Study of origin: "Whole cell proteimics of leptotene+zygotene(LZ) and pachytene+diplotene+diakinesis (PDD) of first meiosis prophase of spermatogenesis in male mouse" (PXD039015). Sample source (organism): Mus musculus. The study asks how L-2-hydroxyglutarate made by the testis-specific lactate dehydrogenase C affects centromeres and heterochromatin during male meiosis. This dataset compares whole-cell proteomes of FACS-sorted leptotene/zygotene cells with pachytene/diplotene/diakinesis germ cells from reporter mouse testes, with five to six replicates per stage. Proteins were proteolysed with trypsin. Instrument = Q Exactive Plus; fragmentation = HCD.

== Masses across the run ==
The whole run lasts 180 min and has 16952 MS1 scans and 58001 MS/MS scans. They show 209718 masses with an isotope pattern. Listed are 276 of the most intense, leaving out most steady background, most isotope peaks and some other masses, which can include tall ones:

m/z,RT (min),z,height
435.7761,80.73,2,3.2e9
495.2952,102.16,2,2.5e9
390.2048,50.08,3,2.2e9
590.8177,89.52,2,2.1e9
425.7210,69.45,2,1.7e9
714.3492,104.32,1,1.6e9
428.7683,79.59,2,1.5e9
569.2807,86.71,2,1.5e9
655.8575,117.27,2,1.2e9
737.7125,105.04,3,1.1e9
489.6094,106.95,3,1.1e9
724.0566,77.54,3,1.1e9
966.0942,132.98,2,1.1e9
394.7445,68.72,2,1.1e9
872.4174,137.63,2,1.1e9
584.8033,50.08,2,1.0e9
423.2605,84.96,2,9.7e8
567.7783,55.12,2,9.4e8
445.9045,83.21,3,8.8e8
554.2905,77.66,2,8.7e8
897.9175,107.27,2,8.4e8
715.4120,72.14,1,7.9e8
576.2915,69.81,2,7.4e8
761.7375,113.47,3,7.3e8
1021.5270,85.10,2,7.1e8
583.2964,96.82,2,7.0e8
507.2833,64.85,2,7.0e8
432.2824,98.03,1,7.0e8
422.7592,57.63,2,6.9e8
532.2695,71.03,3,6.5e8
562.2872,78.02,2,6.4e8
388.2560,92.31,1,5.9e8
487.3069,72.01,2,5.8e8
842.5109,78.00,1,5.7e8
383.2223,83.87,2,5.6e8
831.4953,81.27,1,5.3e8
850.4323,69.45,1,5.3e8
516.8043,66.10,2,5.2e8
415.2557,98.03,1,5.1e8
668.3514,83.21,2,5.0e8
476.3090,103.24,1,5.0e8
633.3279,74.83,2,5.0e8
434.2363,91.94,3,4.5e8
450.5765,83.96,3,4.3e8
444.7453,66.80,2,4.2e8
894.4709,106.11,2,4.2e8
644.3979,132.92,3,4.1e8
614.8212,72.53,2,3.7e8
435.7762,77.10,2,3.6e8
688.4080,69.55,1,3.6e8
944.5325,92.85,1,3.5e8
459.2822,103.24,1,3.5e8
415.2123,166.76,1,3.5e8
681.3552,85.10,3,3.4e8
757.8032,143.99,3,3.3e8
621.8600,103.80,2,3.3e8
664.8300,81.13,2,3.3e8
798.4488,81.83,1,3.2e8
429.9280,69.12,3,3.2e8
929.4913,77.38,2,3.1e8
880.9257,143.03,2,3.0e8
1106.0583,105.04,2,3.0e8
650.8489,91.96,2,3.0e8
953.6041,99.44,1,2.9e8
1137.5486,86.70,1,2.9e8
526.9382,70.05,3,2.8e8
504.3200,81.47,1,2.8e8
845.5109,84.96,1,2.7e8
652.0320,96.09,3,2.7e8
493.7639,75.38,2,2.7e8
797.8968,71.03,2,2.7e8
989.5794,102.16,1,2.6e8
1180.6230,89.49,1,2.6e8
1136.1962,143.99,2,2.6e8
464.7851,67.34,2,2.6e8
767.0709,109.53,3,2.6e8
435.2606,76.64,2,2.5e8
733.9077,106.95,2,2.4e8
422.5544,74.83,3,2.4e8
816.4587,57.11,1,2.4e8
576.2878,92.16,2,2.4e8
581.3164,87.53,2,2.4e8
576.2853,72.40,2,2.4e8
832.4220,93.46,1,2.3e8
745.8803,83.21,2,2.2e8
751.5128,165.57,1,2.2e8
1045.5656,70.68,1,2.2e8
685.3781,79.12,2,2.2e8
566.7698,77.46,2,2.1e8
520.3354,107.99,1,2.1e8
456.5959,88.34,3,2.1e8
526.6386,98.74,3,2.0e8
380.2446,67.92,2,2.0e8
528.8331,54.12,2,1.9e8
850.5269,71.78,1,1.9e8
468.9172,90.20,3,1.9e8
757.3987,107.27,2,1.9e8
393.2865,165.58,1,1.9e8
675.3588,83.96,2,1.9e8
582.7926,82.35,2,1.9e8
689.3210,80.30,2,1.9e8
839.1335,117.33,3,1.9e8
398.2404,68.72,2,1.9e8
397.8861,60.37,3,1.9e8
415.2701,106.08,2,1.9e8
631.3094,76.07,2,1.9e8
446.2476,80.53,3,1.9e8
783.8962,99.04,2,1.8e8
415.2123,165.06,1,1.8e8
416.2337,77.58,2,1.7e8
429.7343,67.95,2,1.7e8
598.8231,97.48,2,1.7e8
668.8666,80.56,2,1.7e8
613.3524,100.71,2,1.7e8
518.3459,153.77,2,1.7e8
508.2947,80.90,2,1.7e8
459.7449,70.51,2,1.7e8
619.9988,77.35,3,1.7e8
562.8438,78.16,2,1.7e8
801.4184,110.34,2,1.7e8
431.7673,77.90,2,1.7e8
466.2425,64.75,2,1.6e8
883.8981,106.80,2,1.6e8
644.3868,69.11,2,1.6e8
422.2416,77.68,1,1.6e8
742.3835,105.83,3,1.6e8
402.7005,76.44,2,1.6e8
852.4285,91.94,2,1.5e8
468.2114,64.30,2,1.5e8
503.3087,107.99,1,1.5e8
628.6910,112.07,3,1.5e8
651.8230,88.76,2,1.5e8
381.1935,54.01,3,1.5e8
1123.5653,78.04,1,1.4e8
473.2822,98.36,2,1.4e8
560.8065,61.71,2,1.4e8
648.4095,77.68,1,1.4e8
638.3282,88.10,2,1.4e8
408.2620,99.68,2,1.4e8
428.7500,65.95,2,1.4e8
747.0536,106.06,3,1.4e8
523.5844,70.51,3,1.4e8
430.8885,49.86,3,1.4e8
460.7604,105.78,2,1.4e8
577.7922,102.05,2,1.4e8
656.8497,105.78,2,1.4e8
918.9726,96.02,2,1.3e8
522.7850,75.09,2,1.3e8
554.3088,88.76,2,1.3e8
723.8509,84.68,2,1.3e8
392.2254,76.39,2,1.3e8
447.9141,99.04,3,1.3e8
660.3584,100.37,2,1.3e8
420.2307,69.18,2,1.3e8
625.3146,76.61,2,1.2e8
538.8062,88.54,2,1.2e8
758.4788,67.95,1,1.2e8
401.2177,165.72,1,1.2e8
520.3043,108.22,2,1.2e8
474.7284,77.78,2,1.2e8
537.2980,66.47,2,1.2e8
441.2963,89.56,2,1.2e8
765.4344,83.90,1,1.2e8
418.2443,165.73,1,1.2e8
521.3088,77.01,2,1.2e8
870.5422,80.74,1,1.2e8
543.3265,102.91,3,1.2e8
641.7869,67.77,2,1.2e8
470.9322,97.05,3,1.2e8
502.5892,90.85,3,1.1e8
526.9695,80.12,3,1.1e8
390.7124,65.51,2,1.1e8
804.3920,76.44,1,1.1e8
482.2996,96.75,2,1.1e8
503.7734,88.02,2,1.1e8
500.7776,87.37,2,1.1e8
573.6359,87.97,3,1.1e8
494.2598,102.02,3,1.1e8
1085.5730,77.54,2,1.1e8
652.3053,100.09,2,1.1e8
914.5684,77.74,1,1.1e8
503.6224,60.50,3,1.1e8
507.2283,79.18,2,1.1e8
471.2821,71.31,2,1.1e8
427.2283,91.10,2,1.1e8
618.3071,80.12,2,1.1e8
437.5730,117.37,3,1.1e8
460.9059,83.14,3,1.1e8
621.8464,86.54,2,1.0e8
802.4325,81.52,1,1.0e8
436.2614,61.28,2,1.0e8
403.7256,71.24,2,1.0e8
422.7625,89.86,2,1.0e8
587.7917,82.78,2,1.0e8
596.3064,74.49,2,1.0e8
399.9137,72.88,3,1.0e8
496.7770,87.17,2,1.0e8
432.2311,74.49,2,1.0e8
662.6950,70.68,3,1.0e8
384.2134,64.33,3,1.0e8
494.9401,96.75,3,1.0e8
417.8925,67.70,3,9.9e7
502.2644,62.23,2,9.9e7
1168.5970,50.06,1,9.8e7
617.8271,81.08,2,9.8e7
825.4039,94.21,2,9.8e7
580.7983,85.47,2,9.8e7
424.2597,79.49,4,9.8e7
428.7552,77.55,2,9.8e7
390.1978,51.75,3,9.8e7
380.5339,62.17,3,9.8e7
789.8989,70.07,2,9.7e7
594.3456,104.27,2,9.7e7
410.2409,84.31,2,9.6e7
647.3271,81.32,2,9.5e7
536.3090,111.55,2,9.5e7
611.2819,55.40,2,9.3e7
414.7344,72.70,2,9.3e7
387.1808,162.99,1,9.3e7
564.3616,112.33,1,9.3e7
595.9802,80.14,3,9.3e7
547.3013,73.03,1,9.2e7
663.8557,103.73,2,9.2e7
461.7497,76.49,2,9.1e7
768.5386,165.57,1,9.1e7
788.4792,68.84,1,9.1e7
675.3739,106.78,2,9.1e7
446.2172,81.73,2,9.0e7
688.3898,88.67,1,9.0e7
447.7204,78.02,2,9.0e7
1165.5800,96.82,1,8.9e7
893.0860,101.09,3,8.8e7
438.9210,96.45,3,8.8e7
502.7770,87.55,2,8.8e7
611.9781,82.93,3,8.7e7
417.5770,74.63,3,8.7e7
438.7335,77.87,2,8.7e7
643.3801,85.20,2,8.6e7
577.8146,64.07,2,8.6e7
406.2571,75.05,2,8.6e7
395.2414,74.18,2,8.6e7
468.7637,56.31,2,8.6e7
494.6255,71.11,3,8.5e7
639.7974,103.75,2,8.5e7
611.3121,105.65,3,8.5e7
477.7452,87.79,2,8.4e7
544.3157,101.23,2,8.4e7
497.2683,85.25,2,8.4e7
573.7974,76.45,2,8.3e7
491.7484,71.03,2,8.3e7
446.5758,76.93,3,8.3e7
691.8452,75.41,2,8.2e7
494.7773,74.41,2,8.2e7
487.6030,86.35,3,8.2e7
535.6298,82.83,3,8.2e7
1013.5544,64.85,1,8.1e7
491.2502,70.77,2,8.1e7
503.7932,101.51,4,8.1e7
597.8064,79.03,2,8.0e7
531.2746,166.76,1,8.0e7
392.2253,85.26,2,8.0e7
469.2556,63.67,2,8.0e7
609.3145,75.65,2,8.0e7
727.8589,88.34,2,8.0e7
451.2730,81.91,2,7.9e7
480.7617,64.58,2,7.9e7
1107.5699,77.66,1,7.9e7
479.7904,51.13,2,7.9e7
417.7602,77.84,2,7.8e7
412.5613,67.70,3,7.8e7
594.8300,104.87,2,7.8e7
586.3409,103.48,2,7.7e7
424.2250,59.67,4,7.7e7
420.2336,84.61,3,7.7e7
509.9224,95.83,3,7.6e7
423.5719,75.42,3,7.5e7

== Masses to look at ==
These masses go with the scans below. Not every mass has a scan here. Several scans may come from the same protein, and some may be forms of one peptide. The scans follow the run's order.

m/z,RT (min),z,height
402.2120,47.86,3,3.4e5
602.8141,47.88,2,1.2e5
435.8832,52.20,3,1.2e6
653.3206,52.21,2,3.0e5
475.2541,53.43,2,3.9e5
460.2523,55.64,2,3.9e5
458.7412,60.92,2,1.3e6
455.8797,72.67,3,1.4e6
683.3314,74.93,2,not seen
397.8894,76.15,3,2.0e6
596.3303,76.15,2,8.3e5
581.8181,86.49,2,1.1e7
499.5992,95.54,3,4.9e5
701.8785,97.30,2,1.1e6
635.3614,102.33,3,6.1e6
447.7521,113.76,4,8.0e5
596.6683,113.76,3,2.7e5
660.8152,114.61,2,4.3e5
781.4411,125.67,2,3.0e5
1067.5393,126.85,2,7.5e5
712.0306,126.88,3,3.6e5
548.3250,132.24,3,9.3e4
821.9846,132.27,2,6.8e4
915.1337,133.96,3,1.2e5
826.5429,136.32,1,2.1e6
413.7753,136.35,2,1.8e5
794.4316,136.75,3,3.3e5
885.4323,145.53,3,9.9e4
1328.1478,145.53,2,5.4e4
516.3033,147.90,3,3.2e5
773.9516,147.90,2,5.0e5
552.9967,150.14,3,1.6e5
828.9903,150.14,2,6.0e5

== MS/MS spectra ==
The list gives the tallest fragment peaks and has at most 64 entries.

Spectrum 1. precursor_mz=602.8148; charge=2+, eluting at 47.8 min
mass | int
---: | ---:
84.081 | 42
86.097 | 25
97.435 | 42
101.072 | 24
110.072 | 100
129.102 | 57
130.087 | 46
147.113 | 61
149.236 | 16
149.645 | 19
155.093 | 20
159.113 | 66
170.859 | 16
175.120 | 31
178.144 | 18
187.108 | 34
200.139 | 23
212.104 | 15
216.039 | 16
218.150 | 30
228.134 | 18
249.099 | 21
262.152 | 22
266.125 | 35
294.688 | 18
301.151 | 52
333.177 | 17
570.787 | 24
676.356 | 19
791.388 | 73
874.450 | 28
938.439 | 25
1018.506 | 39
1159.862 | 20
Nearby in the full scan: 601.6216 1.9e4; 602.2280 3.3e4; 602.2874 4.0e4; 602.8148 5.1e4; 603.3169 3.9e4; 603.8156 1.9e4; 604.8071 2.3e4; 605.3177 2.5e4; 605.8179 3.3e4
Annotation:
m/z 147.11: y1
m/z 218.15: y2
m/z 333.18: y3
m/z 791.39: y7
m/z 187.11: b2
m/z 301.15: b3
m/z 129.10: y1-H2O
m/z 130.09: y1-NH3
m/z 200.14: y2-H2O
m/z 159.11: a2
m/z 84.08: imm K-NH3
m/z 86.10: imm L/I
Peptide matches:
1) SVNISENKDAK: 0.99

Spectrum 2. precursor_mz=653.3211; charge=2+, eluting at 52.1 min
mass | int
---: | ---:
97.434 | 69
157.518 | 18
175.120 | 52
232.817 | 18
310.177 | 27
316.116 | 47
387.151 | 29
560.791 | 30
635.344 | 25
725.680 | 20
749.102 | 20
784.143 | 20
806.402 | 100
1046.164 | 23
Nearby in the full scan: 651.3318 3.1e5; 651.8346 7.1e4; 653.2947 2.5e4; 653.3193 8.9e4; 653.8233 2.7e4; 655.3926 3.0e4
Annotation:
m/z 175.12: y1
m/z 806.40: y7
m/z 316.12: b3
m/z 387.15: b4
Peptide matches:
1) ADEALSKDTAER: 0.90

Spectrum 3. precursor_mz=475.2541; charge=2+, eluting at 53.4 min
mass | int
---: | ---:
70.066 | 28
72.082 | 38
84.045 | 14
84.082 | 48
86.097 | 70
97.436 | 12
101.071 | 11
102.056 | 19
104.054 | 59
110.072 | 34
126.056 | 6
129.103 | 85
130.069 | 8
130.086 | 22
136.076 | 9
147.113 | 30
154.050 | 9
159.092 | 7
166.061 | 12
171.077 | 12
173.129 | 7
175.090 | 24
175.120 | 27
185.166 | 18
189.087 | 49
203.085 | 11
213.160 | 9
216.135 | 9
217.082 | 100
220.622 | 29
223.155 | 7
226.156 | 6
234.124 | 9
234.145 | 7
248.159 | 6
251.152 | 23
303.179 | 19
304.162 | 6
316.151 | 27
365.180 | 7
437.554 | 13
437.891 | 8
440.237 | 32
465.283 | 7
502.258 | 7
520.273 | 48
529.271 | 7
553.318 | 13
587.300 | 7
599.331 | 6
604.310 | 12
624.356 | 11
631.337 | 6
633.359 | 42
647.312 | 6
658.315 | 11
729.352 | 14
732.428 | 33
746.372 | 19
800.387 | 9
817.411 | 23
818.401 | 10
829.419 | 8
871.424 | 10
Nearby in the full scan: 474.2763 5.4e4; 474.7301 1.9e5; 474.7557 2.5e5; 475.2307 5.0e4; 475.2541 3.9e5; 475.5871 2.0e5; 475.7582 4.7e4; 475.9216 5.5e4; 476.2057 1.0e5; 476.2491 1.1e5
Annotation: -
Peptide matches: unknown

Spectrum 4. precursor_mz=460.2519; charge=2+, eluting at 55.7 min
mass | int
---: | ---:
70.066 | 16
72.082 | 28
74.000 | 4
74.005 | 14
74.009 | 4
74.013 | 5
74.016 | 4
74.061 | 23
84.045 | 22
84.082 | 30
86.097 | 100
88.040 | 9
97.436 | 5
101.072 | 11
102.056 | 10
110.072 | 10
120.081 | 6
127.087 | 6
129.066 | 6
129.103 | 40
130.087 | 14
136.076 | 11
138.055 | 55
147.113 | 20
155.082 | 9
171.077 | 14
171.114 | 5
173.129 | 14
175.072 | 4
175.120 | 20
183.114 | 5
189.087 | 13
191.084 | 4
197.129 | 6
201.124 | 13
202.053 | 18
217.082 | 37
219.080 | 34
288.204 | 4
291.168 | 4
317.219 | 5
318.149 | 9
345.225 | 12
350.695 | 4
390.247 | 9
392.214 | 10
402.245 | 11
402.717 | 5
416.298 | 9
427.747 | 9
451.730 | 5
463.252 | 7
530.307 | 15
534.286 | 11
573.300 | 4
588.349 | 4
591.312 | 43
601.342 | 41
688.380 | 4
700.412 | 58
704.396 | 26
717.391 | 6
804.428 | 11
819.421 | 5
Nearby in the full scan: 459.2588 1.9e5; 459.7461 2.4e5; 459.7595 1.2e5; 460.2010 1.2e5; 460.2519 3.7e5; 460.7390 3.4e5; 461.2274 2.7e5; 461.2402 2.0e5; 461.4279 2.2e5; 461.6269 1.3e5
Annotation:
m/z 175.12: y1
m/z 288.20: y2
m/z 345.23: y3
m/z 402.25: y4
m/z 530.31: y5
m/z 601.34: y6
m/z 700.41: y7
m/z 219.08: b2
m/z 318.15: b3
m/z 155.08: b2-CH4SO
m/z 191.08: a2
m/z 427.75: p-CH4SO²⁺
m/z 72.08: imm V
m/z 84.05: imm Q-NH3
m/z 86.10: imm L/I
m/z 101.07: imm Q
Peptide matches:
1) AM[Oxidation]VAQGGLR as its M+1 isotope: 0.90

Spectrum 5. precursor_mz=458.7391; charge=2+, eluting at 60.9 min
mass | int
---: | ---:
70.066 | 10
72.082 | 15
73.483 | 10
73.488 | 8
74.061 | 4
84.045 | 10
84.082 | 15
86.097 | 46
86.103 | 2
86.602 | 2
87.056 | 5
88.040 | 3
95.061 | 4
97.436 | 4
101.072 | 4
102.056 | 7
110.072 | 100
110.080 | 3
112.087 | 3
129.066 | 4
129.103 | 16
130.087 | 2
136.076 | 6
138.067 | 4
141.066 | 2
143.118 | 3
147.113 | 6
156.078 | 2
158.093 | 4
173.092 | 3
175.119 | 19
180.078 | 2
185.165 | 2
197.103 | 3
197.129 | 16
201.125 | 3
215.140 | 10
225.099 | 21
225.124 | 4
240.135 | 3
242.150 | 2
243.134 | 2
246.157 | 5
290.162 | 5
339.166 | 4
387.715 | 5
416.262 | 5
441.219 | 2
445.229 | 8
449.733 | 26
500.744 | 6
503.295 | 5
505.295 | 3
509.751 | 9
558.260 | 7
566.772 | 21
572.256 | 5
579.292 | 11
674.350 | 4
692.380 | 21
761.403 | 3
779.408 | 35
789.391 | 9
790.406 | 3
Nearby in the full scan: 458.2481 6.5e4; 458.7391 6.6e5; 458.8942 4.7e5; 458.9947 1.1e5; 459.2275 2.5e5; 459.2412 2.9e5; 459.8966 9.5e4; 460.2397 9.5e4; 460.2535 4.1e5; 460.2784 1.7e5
Annotation:
m/z 175.12: y1
m/z 579.29: y5
m/z 692.38: y6
m/z 779.41: y7
m/z 225.10: b2
m/z 158.09: y1-NH3
m/z 761.40: y7-H2O
m/z 197.10: a2
m/z 449.73: p-H2O²⁺
m/z 201.13: int(SL)
m/z 72.08: imm V
m/z 86.10: imm L/I
m/z 110.07: imm H
m/z 112.09: imm R-NH3
Peptide matches:
1) HSLSMSVR: 0.98

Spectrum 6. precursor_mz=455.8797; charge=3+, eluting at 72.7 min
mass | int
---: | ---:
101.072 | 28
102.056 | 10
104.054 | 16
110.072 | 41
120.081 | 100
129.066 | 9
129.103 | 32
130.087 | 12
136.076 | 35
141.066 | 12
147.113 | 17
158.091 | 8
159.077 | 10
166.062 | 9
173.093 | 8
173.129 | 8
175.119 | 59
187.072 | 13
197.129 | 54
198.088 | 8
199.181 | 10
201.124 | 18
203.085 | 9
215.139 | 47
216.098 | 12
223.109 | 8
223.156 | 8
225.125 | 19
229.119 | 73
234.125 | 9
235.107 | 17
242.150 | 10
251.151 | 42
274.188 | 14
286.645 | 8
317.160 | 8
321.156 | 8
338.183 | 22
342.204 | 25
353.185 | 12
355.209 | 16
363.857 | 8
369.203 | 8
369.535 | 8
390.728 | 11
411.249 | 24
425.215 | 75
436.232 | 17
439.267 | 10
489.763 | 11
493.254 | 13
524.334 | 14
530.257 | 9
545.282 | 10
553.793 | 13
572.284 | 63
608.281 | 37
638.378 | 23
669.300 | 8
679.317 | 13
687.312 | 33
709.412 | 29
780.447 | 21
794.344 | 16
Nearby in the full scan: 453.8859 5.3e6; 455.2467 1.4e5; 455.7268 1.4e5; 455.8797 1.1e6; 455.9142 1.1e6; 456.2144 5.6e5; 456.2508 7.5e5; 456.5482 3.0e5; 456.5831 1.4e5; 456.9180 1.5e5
Annotation:
m/z 175.12: y1
m/z 338.18: y2
m/z 425.22: y3
m/z 572.28: y4
m/z 286.65: y4²⁺
m/z 687.31: y5
m/z 251.15: b2
m/z 436.23: b5
m/z 493.25: b6
m/z 608.28: b7
m/z 679.32: b8
m/z 794.34: b9
m/z 158.09: y1-NH3
m/z 321.16: y2-NH3
m/z 669.30: y5-H2O
m/z 223.16: a2
m/z 101.07: int(GA-CO)
m/z 129.07: int(GA)
m/z 159.08: int(DA-CO)
m/z 187.07: int(DA)
m/z 235.11: int(FS)
m/z 110.07: imm H
m/z 120.08: imm F
m/z 136.08: imm Y
Peptide matches:
1) LHGGAGDADFSYR: 0.99
Likely also present: ELQNTAANLHVR/3 at m/z 455.91, with y2 274.19, y3 411.25, y4 524.33, y5 638.38, y6 709.41, y7 780.45

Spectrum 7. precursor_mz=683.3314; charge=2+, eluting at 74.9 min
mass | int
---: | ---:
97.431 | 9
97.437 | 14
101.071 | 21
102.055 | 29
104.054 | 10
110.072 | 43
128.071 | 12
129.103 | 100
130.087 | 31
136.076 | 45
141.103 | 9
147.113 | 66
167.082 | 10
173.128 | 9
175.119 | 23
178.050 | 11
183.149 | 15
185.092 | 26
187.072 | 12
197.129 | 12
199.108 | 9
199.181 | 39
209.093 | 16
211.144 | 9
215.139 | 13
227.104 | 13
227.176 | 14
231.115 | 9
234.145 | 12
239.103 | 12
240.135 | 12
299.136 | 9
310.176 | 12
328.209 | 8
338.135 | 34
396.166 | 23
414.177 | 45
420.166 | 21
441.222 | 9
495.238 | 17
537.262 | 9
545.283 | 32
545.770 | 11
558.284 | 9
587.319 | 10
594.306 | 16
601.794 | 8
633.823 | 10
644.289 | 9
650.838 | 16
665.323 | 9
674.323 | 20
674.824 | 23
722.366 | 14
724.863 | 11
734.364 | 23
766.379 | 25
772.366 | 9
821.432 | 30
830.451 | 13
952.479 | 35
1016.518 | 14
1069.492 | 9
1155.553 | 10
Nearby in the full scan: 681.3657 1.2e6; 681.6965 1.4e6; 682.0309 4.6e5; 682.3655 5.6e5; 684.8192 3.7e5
Annotation:
m/z 147.11: y1
m/z 234.15: y2
m/z 495.24: y5
m/z 594.31: y6
m/z 722.37: y7
m/z 821.43: y8
m/z 952.48: y9
m/z 414.18: b3
m/z 644.29: b5
m/z 129.10: y1-H2O
m/z 130.09: y1-NH3
m/z 396.17: b3-H2O
m/z 102.06: a1
m/z 674.32: p-H2O²⁺
m/z 674.82: p-NH3²⁺
m/z 101.07: imm Q
m/z 104.05: imm M
m/z 110.07: imm H
Peptide matches:
1) EFHMVQVSSSSK: 0.99

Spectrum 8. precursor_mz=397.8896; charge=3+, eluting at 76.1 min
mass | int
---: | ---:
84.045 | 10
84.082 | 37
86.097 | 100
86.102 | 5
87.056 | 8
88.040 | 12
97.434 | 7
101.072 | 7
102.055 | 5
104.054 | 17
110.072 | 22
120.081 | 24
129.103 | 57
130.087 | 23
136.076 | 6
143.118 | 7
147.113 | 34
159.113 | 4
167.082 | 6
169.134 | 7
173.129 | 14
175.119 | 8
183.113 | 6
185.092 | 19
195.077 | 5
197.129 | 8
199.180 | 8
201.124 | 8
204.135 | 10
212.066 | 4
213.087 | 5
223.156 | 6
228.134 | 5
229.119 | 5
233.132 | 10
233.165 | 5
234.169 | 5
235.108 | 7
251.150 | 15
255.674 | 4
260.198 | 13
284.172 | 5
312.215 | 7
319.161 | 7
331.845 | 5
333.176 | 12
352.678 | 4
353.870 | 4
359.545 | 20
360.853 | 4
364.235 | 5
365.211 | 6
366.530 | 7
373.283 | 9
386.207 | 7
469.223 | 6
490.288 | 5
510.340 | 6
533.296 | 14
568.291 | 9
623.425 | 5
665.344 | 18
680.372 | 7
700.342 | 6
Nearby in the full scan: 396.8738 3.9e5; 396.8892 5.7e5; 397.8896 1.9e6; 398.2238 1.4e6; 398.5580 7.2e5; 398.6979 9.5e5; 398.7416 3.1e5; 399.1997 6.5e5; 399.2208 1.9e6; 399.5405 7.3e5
Annotation:
m/z 147.11: y1
m/z 260.20: y2
m/z 373.28: y3
m/z 510.34: y4
m/z 255.67: y4²⁺
m/z 623.43: y5
m/z 312.22: y5²⁺
m/z 490.29: y8²⁺
m/z 359.55: y9³⁺
m/z 213.09: b2
m/z 129.10: y1-H2O
m/z 130.09: y1-NH3
m/z 195.08: b2-H2O
m/z 88.04: a1
m/z 185.09: a2
m/z 364.24: int(LHI)
m/z 84.05: imm Q-NH3
m/z 84.08: imm K-NH3
m/z 86.10: imm L/I
m/z 87.06: imm N
m/z 101.07: imm Q
m/z 110.07: imm H
Peptide matches:
1) DPNNQLHIIK: 0.99

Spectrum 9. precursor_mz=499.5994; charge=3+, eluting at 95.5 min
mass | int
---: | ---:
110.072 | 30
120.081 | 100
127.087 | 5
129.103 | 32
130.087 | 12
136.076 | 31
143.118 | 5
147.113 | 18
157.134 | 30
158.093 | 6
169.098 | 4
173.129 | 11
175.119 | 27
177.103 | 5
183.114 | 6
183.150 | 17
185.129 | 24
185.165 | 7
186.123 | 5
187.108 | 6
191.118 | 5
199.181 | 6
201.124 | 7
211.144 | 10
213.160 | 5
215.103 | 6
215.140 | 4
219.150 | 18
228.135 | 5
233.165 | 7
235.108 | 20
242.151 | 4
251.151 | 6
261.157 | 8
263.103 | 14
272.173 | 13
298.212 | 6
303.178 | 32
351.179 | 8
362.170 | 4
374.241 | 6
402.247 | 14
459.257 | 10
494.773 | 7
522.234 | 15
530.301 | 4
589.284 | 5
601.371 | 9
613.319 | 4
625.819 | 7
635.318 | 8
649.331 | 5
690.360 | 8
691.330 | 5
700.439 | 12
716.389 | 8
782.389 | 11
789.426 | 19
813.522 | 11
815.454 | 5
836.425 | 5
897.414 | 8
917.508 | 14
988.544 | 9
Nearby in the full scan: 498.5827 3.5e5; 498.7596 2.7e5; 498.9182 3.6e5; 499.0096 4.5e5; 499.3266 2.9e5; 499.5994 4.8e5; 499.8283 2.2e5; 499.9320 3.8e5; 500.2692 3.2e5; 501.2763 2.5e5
Annotation:
m/z 147.11: y1
m/z 917.51: y8
m/z 459.26: y8²⁺
m/z 988.54: y9
m/z 494.77: y9²⁺
m/z 625.82: y11²⁺
m/z 362.17: b3
m/z 129.10: y1-H2O
m/z 130.09: y1-NH3
m/z 690.36: y12-H2O²⁺
m/z 219.15: a2
m/z 120.08: imm F
Peptide matches:
1) VFDFAGEEVRVTK: 0.90

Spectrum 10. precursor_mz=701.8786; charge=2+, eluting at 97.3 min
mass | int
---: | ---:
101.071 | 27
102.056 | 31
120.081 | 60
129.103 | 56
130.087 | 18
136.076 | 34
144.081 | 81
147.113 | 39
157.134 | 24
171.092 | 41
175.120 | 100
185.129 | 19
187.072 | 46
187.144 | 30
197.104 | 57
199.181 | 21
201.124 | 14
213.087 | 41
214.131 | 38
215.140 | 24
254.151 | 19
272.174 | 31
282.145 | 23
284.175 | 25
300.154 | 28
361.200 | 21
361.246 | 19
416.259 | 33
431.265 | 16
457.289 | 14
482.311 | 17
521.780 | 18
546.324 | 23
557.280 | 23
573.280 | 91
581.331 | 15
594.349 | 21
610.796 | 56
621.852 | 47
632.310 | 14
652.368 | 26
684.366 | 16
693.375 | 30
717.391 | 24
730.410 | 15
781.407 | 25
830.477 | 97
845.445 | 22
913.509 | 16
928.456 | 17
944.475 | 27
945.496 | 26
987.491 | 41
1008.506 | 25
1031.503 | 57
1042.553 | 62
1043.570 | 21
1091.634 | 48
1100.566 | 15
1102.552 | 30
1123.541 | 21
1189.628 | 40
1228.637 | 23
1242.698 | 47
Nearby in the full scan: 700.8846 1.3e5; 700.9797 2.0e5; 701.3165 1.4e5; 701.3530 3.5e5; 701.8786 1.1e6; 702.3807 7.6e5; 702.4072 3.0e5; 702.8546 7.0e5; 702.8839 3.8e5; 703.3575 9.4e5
Annotation:
m/z 175.12: y1
m/z 416.26: y3
m/z 717.39: y6
m/z 830.48: y7
m/z 945.50: y8
m/z 1042.55: y9
m/z 521.78: y9²⁺
m/z 1189.63: y10
m/z 214.13: b2
m/z 361.20: b3
m/z 573.28: b5
m/z 987.49: b9
m/z 1100.57: b10
m/z 1228.64: b11
m/z 197.10: b2-NH3
m/z 101.07: imm Q
m/z 102.06: imm E
m/z 120.08: imm F
Peptide matches:
1) GRFPDLTAELQR: 0.99

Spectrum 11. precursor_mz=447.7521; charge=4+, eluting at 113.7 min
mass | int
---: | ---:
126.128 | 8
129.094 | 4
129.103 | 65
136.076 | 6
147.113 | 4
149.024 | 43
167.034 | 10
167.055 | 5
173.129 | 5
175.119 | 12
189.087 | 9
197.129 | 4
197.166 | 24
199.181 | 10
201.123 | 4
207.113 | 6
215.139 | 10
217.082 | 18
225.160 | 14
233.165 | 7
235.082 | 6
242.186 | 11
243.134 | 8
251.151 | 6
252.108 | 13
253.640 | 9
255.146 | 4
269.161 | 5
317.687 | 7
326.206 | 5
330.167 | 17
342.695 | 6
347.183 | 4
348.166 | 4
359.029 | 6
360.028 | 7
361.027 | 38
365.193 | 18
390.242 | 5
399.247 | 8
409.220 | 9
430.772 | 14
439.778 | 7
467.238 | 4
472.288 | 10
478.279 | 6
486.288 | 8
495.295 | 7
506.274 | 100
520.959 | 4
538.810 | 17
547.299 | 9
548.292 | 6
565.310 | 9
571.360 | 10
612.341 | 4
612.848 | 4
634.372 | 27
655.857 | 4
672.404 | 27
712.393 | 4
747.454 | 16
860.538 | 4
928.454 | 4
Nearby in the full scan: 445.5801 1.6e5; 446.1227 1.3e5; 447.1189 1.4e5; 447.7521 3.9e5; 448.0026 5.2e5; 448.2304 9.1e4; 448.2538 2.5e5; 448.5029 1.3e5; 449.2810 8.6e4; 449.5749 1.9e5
Annotation:
m/z 175.12: y1
m/z 409.22: y3
m/z 506.27: y4
m/z 253.64: y4²⁺
m/z 634.37: y5
m/z 317.69: y5²⁺
m/z 747.45: y6
m/z 860.54: y7
m/z 430.77: y7²⁺
m/z 495.30: y8²⁺
m/z 538.81: y9²⁺
m/z 612.34: y10²⁺
m/z 655.86: y11²⁺
m/z 520.96: y13³⁺
m/z 365.19: b3
m/z 478.28: b4
m/z 565.31: b5
m/z 928.45: b8
m/z 486.29: y8-H2O²⁺
m/z 347.18: b3-H2O
m/z 348.17: b3-NH3
m/z 547.30: b5-H2O
m/z 330.17: int(SEL)
m/z 612.85: y10²⁺+i
Peptide matches:
1) LNHLSFSELLKPFSR: 0.99

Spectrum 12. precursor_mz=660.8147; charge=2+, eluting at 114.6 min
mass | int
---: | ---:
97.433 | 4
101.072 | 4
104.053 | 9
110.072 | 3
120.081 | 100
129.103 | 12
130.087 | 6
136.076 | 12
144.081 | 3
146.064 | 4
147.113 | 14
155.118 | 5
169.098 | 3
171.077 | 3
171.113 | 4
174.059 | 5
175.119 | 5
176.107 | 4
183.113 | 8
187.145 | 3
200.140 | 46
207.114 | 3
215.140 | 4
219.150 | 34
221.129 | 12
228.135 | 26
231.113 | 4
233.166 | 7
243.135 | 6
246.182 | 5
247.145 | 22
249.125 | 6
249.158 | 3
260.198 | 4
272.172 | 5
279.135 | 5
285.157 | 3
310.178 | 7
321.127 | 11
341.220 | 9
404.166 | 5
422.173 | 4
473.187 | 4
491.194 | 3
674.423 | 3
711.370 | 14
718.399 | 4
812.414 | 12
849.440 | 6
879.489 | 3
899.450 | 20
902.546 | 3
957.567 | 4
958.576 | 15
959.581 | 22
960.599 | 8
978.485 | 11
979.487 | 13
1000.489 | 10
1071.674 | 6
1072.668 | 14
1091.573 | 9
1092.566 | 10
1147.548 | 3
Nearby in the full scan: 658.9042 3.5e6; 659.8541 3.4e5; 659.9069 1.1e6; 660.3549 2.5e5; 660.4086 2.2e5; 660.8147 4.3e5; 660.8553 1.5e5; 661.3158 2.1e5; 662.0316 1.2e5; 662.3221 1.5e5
Annotation:
m/z 147.11: y1
m/z 310.18: y2
m/z 711.37: y7
m/z 812.41: y8
m/z 899.45: y9
m/z 1000.49: y10
m/z 1147.55: y11
m/z 174.06: b1
m/z 321.13: b2
m/z 422.17: b3
m/z 129.10: y1-H2O
m/z 130.09: y1-NH3
m/z 404.17: b3-H2O
m/z 491.19: b4-H2O
m/z 146.06: a1
m/z 104.05: imm M
m/z 120.08: imm F
m/z 136.08: imm Y
Peptide matches:
1) [Acetyl]-MFTSTGSSGLYK: 0.99

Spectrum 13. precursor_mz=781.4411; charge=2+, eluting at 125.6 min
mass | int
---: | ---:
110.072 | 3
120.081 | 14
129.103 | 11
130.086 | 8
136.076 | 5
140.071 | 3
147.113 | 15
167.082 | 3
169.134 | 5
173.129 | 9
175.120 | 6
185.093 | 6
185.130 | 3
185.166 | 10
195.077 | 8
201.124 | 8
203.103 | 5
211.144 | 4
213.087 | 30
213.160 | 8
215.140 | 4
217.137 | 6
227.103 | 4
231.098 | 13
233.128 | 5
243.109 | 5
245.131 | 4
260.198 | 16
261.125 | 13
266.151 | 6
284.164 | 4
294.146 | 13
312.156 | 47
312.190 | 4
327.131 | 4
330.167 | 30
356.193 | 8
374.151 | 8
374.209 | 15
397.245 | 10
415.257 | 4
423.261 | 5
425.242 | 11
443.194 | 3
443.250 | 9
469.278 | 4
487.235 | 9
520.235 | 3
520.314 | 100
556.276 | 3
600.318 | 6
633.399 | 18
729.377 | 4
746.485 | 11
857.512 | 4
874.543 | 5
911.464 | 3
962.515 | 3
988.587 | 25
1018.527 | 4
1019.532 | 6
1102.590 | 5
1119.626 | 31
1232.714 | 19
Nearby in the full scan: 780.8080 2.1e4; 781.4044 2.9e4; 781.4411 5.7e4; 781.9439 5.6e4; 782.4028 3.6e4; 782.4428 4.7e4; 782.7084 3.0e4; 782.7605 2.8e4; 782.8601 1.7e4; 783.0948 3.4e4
Annotation:
m/z 147.11: y1
m/z 260.20: y2
m/z 423.26: y3
m/z 520.31: y4
m/z 633.40: y5
m/z 746.49: y6
m/z 874.54: y7
m/z 988.59: y8
m/z 1119.63: y9
m/z 1232.71: y10
m/z 231.10: b2
m/z 330.17: b3
m/z 443.25: b4
m/z 129.10: y1-H2O
m/z 130.09: y1-NH3
m/z 857.51: y7-NH3
m/z 1102.59: y9-NH3
m/z 213.09: b2-H2O
m/z 312.16: b3-H2O
m/z 425.24: b4-H2O
m/z 556.28: b5-H2O
m/z 911.46: b8-H2O
m/z 203.10: a2
m/z 415.26: a4
m/z 173.13: int(TV-CO)
m/z 185.17: int(VI-CO)
m/z 201.12: int(TV)
m/z 211.14: int(LP)
m/z 213.16: int(VI)
m/z 217.14: int(IM-CO)
m/z 233.13: int(PY-CO)
m/z 243.11: int(NQ)
m/z 245.13: int(IM)
m/z 261.13: int(PY)
m/z 356.19: int(NQI)
m/z 374.15: int(MNQ)
m/z 374.21: int(LPY)
m/z 469.28: int(NQIL)
m/z 487.24: int(IMNQ)
m/z 136.08: imm Y
Peptide matches:
1) ETVIMNQILPYIK: 0.99

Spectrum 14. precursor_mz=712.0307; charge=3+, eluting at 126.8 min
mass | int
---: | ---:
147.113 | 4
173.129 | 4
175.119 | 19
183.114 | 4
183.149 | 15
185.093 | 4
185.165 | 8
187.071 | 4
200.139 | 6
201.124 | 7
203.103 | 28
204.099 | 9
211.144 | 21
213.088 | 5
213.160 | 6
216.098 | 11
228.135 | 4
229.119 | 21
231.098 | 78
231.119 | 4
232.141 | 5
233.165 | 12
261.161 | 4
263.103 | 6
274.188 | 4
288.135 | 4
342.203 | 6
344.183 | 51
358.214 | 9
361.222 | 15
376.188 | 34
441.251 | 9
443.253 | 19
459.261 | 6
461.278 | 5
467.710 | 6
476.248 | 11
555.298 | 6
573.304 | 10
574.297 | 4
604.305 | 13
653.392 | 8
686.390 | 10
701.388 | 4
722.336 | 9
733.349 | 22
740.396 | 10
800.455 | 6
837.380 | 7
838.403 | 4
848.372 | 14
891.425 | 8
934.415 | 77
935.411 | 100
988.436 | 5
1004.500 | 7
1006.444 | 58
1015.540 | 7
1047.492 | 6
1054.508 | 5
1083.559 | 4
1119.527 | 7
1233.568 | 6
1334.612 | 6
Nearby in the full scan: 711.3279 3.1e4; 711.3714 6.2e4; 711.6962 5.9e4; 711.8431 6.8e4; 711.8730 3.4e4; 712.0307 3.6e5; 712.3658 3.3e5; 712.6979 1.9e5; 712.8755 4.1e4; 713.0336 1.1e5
Annotation:
m/z 175.12: y1
m/z 274.19: y2
m/z 361.22: y3
m/z 476.25: y4
m/z 604.31: y5
m/z 733.35: y6
m/z 848.37: y7
m/z 935.41: y8
m/z 1006.44: y9
m/z 1119.53: y10
m/z 1233.57: y11
m/z 1334.61: y12
m/z 231.10: b2
m/z 344.18: b3
m/z 443.25: b4
m/z 653.39: b6
m/z 800.46: b7
m/z 1015.54: b9
m/z 988.44: y9-H2O
m/z 213.09: b2-H2O
m/z 203.10: a2
m/z 183.15: int(PL-CO)
m/z 185.17: int(IV-CO)
m/z 200.14: int(NL-CO)
m/z 211.14: int(PL)
m/z 213.16: int(IV)
m/z 216.10: int(TN)
m/z 228.14: int(NL)
m/z 233.17: int(LF-CO)
m/z 261.16: int(LF)
m/z 342.20: int(EIV)
m/z 358.21: int(PLF)
m/z 459.26: int(PLFT)
m/z 573.30: int(PLFTN)
m/z 686.39: int(PLFTNL)
Peptide matches:
1) TEIVPLFTNLASDEQDSVR: 0.99
Likely also present: LDFLPDMMVEGR/2 at m/z 711.84, with b2 229.12, y2 232.14, b3 376.19, y6 722.34, y8 934.42, y9 1047.49

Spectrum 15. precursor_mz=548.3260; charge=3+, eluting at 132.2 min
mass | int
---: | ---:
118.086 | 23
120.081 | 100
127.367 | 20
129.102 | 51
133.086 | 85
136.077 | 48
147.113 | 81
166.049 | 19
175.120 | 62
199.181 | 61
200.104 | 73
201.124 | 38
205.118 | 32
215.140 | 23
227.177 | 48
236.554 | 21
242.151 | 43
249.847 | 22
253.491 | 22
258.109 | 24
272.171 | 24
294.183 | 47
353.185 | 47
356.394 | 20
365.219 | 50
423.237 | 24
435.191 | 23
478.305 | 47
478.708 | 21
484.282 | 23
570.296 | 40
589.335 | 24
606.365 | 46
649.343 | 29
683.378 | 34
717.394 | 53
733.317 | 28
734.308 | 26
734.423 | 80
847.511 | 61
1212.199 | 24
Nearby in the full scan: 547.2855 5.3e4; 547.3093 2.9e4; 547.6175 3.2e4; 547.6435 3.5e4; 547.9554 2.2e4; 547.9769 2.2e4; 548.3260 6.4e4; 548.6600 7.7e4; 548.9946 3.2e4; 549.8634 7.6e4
Annotation:
m/z 147.11: y1
m/z 294.18: y2
m/z 365.22: y3
m/z 478.31: y4
m/z 606.37: y5
m/z 734.42: y6
m/z 847.51: y7
m/z 200.10: b2
m/z 570.30: b5
m/z 683.38: b6
m/z 129.10: y1-H2O
m/z 589.34: y5-NH3
m/z 717.39: y6-NH3
m/z 423.24: b4-H2O
m/z 199.18: int(LL-CO)
m/z 227.18: int(LL)
m/z 242.15: int(QL)
m/z 258.11: int(QE)
m/z 484.28: int(LQEL)
m/z 120.08: imm F
Peptide matches:
1) AQLQELLLQQIAFK: 0.99

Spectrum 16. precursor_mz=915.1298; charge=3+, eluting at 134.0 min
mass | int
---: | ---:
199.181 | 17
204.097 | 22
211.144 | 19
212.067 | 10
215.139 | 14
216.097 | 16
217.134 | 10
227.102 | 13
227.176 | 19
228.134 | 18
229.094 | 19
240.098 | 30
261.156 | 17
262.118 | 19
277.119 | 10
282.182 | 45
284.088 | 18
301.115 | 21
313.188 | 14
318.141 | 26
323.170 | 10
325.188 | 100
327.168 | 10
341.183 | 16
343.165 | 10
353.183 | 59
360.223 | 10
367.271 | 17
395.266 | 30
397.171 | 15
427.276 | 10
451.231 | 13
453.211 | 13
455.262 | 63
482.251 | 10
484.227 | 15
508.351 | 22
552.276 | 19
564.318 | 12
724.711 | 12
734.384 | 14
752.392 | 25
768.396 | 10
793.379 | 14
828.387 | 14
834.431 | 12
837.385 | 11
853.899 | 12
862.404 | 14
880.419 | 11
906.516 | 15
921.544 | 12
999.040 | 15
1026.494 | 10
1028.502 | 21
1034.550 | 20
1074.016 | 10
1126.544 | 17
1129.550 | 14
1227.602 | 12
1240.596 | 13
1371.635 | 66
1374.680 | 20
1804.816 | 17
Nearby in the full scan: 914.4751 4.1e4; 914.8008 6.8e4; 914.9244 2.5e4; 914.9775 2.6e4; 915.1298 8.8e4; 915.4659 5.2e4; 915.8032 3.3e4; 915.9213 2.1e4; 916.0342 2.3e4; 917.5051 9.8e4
Annotation:
m/z 204.10: y2
m/z 318.14: y3
m/z 453.21: b4
m/z 552.28: b5
m/z 327.17: b6²⁺
m/z 752.39: b7
m/z 1028.50: b9
m/z 1129.55: b10
m/z 837.39: b15²⁺
m/z 1804.82: b16
m/z 301.12: y3-NH3
m/z 921.54: y9-NH3
m/z 734.38: b7-H2O
m/z 828.39: b15-H2O²⁺
Peptide matches:
1) LSDHVTVFETSQQNSMPALIIINNA as its M+1 isotope: 0.75
2) LSDHVTVFETSQQNSMPALIIIN[Deamidated]NA: 0.10
3) other: 0.15
The 1 Da shift has two readings: isotope or deamidation.

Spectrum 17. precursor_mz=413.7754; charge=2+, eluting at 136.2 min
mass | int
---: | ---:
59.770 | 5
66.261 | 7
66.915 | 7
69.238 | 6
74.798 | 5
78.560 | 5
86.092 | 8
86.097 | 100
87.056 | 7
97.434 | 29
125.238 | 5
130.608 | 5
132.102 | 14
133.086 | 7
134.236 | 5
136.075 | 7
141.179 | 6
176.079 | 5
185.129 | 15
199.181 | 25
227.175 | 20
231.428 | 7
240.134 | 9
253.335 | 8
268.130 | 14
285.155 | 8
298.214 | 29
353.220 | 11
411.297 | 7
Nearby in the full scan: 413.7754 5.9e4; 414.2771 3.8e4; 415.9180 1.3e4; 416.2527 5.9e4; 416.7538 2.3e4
Annotation:
m/z 132.10: y1
m/z 227.18: b2
m/z 298.21: b3
m/z 411.30: b4
m/z 285.16: y3-H2O
m/z 199.18: a2
m/z 185.13: int(LA)
m/z 86.10: imm L/I
m/z 87.06: imm N
Peptide matches:
1) LLALINGL: 0.95

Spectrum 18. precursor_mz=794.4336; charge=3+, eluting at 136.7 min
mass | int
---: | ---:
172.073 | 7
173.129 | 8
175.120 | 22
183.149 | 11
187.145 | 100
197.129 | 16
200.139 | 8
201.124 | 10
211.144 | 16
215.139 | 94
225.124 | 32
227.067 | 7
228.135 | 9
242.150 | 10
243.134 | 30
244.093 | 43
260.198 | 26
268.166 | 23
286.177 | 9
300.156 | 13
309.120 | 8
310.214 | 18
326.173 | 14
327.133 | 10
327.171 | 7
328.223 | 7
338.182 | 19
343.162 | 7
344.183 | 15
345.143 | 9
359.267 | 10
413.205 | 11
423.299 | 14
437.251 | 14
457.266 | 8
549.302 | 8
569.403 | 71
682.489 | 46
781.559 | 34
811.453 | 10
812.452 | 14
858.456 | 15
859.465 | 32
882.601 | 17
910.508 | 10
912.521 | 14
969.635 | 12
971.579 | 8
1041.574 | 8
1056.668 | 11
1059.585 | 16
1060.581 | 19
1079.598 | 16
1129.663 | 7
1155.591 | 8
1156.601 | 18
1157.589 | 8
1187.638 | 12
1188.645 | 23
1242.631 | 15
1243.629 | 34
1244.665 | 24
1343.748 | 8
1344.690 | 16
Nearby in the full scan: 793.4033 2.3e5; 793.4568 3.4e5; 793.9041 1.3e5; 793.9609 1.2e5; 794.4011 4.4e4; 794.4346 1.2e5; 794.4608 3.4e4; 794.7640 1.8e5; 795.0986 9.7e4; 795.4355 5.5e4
Annotation:
m/z 260.20: y2
m/z 359.27: y3
m/z 569.40: y5
m/z 682.49: y6
m/z 781.56: y7
m/z 882.60: y8
m/z 969.64: y9
m/z 1056.67: y10
m/z 215.14: b2
m/z 328.22: b3
m/z 457.27: b4
m/z 197.13: b2-H2O
m/z 310.21: b3-H2O
m/z 187.15: a2
m/z 244.09: int(EGG)
m/z 300.16: int(LEG)
m/z 423.30: int(VLPL)
Peptide matches:
1) TLLEGGYFTGNGDSSTVLPLVLK: 0.90

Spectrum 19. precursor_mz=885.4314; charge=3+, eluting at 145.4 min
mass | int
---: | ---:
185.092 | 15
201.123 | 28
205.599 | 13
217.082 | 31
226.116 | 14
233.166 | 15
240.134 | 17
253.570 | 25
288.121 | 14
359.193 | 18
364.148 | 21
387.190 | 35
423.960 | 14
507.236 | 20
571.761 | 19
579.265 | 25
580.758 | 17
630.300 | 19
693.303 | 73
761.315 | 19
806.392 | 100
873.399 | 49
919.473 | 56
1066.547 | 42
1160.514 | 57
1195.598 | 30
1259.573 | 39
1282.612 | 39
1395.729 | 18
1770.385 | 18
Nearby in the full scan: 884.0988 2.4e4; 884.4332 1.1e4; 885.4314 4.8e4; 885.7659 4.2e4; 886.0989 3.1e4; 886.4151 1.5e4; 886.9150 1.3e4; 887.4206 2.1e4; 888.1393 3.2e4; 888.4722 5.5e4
Annotation:
m/z 579.27: y5
m/z 693.30: y6
m/z 806.39: y7
m/z 919.47: y8
m/z 1066.55: y9
m/z 1195.60: y10
m/z 1282.61: y11
m/z 201.12: b2
m/z 387.19: b4
m/z 873.40: b8
m/z 1160.51: b11
m/z 1259.57: b12
m/z 240.13: b3-H2O
m/z 359.19: a4
m/z 217.08: int(SE)
m/z 288.12: int(TGE)
m/z 364.15: int(SEF)
Peptide matches:
1) VTGEPEM[Oxidation]IGTEVISEFLINSEESK: 0.99

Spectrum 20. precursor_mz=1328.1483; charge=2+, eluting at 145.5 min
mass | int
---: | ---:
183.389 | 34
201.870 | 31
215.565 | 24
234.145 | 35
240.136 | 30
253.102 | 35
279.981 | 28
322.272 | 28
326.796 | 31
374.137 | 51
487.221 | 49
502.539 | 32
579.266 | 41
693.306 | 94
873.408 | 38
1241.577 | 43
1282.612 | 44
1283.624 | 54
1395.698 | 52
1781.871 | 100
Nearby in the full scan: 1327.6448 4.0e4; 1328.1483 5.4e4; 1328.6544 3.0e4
Annotation:
m/z 234.15: y2
m/z 579.27: y5
m/z 693.31: y6
m/z 1282.61: y11
m/z 1395.70: y12
m/z 1781.87: y16
m/z 873.41: b8
m/z 240.14: b3-H2O
m/z 1241.58: b12-H2O
m/z 374.14: int(PEM[Oxidation])
m/z 487.22: int(PEM[Oxidation]I)
m/z 1283.62: y11+i
Peptide matches:
1) VTGEPEM[Oxidation]IGTEVISEFLINSEESK as its M+1 isotope: 0.90

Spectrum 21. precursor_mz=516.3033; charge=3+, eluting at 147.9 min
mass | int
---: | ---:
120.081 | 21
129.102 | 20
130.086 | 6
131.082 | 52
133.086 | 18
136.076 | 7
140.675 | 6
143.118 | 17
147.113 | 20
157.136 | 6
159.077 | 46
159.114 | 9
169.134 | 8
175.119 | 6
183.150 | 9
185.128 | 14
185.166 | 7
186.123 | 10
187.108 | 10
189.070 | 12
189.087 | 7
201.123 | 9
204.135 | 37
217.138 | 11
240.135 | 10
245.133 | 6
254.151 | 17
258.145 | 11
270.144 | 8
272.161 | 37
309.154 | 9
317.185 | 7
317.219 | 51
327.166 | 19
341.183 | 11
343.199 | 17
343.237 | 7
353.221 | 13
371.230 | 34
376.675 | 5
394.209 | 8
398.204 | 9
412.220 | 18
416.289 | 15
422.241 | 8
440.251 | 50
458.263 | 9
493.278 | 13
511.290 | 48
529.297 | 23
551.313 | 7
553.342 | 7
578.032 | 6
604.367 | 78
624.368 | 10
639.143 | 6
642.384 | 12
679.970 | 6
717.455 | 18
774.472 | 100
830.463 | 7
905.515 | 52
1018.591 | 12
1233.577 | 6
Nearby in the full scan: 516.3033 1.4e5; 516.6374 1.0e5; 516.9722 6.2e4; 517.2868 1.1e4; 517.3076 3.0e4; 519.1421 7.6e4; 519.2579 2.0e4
Annotation:
m/z 147.11: y1
m/z 204.14: y2
m/z 317.22: y3
m/z 159.11: y3²⁺
m/z 416.29: y4
m/z 604.37: y6
m/z 717.46: y7
m/z 774.47: y8
m/z 905.52: y9
m/z 1018.59: y10
m/z 159.08: b2
m/z 272.16: b3
m/z 343.20: b4
m/z 529.30: b6
m/z 642.38: b7
m/z 129.10: y1-H2O
m/z 130.09: y1-NH3
m/z 186.12: y2-H2O
m/z 187.11: y2-NH3
m/z 254.15: b3-H2O
m/z 412.22: b5-H2O
m/z 511.29: b6-H2O
m/z 624.37: b7-H2O
m/z 131.08: a2
m/z 185.13: int(AL)
m/z 189.07: int(MG)
m/z 189.09: int(ST)
m/z 201.12: int(LS)
m/z 217.14: int(IM-CO)
m/z 240.14: int(ASV-H2O)
m/z 245.13: int(IM)
m/z 258.15: int(ASV)
m/z 371.23: int(LASV)
Peptide matches:
1) SALASVIMGLSTVLGK: 0.99

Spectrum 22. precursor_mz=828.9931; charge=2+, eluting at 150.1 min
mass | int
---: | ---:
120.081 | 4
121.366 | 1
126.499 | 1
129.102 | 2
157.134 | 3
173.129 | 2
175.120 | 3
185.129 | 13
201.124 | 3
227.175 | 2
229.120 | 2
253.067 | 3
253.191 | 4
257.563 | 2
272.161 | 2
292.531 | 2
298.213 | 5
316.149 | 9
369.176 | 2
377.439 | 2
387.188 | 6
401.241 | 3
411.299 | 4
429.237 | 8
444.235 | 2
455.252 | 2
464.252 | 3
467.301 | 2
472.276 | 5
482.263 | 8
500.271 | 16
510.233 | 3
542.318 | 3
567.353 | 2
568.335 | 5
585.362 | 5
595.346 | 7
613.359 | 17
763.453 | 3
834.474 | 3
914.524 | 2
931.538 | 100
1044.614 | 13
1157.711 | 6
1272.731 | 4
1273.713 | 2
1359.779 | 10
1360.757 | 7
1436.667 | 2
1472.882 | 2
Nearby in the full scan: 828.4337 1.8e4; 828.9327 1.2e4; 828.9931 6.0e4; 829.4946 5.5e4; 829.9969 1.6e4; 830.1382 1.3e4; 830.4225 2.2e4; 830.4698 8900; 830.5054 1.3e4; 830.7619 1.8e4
Annotation:
m/z 175.12: y1
m/z 763.45: y6
m/z 834.47: y7
m/z 931.54: y8
m/z 1044.61: y9
m/z 1157.71: y10
m/z 1272.73: y11
m/z 1359.78: y12
m/z 185.13: b2
m/z 298.21: b3
m/z 500.27: b5
m/z 613.36: b6
m/z 914.52: y8-NH3
m/z 482.26: b5-H2O
m/z 595.35: b6-H2O
m/z 157.13: a2
m/z 472.28: a5
m/z 585.36: a6
m/z 173.13: int(LS-CO)
m/z 201.12: int(LS)
m/z 227.18: int(LI)
m/z 229.12: int(DL)
m/z 272.16: int(ALS)
m/z 316.15: int(LSD)
m/z 387.19: int(ALSD)
m/z 429.24: int(LSDL)
m/z 120.08: imm F
Peptide matches:
1) IALSDLIPAFQSLLR: 0.99

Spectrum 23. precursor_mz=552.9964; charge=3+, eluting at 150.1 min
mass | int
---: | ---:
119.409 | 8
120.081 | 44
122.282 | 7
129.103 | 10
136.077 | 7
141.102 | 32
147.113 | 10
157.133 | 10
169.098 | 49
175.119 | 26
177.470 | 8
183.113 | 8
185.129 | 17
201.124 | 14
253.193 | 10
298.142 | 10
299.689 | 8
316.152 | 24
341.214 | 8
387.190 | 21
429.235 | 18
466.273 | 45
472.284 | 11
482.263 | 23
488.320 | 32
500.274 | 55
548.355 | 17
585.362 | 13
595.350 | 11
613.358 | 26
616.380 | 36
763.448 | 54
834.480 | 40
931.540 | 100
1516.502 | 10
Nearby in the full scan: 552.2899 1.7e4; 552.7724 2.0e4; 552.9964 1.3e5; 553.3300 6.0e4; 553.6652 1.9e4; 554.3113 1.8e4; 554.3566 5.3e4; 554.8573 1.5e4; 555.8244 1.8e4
Same neutral mass as scan 22, at another charge and at about the same time. Recurring here: scan 22's b2, b5, b6, y1, y6, y7 and y8.
Annotation:
m/z 175.12: y1
m/z 488.32: y4
m/z 616.38: y5
m/z 763.45: y6
m/z 834.48: y7
m/z 931.54: y8
m/z 466.27: y8²⁺
m/z 185.13: b2
m/z 500.27: b5
m/z 613.36: b6
m/z 299.69: y5-H2O²⁺
m/z 482.26: b5-H2O
m/z 595.35: b6-H2O
m/z 157.13: a2
m/z 585.36: a6
m/z 141.10: int(PA-CO)
m/z 169.10: int(PA)
m/z 183.11: int(LS-H2O)
m/z 201.12: int(LS)
m/z 298.14: int(LSD-H2O)
m/z 316.15: int(LSD)
m/z 387.19: int(ALSD)
m/z 429.24: int(LSDL)
m/z 120.08: imm F
Peptide matches:
1) IALSDLIPAFQSLLR: 0.99

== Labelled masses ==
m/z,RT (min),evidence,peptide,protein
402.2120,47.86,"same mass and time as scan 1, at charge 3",SVNISENKDAK,Trappc8
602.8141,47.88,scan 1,SVNISENKDAK,Trappc8
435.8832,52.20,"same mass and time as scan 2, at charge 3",ADEALSKDTAER,Msh6
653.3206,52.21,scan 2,ADEALSKDTAER,Msh6
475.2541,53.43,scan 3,unknown,-
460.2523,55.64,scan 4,AM[Oxidation]VAQGGLR as its M+1 isotope,Msh6
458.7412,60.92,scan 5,HSLSMSVR,Trappc8
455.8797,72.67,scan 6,LHGGAGDADFSYR,Clcc1
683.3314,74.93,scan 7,EFHMVQVSSSSK,Trappc8
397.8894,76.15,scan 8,DPNNQLHIIK,Trappc8
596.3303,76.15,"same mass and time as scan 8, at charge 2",DPNNQLHIIK,Trappc8
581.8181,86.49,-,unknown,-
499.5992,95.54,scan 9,VFDFAGEEVRVTK,Cfdp1
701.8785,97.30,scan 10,GRFPDLTAELQR,Msh6
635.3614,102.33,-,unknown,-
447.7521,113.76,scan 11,LNHLSFSELLKPFSR,Trappc8
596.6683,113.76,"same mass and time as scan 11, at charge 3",LNHLSFSELLKPFSR,Trappc8
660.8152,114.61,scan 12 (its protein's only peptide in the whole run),[Acetyl]-MFTSTGSSGLYK,Ubac2 (rests on one peptide)
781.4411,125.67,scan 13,ETVIMNQILPYIK,Ppp2r1b
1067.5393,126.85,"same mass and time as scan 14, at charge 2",TEIVPLFTNLASDEQDSVR,Ppp2r1b
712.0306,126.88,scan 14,TEIVPLFTNLASDEQDSVR,Ppp2r1b
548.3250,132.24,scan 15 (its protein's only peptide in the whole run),AQLQELLLQQIAFK,Tfdp2 (rests on one peptide)
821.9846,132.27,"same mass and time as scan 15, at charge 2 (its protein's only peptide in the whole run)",AQLQELLLQQIAFK,Tfdp2 (rests on one peptide)
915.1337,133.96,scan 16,LSDHVTVFETSQQNSMPALIIINNA as its M+1 isotope (uncertain),Trappc8
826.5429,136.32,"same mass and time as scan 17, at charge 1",LLALINGL,Msh6
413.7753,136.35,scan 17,LLALINGL,Msh6
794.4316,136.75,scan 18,TLLEGGYFTGNGDSSTVLPLVLK,Msh6
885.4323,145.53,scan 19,VTGEPEM[Oxidation]IGTEVISEFLINSEESK,Trappc8
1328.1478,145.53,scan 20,VTGEPEM[Oxidation]IGTEVISEFLINSEESK as its M+1 isotope,Trappc8
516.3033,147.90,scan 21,SALASVIMGLSTVLGK,Ppp2r1b
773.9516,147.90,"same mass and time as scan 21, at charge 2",SALASVIMGLSTVLGK,Ppp2r1b
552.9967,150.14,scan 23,IALSDLIPAFQSLLR,Ppp2r1b
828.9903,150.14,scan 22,IALSDLIPAFQSLLR,Ppp2r1b

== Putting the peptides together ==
- Scans 1, 5, 7, 8, 11, 16, 19 and 20: 7 peptides of Trafficking protein particle complex 8 (Trappc8, A0A286YCX6). These scans cover residues 34-48, 57-66, 797-820, 866-873, 1119-1130, 1137-1147 and 1413-1437 of its 1437 residues.
- Scans 2, 4, 10, 17 and 18: 5 peptides of DNA mismatch repair protein Msh6 (Msh6, P54276). These scans cover residues 179-190, 303-311, 635-657, 897-908 and 1351-1358 of its 1358 residues.
- Scans 13, 14, 21, 22 and 23: 4 peptides of Serine/threonine-protein phosphatase 2A 65 kDa regulatory subunit A beta isoform (Ppp2r1b, Q7TNP2). These scans cover residues 215-233, 290-304, 331-343 and 355-370 of its 601 residues.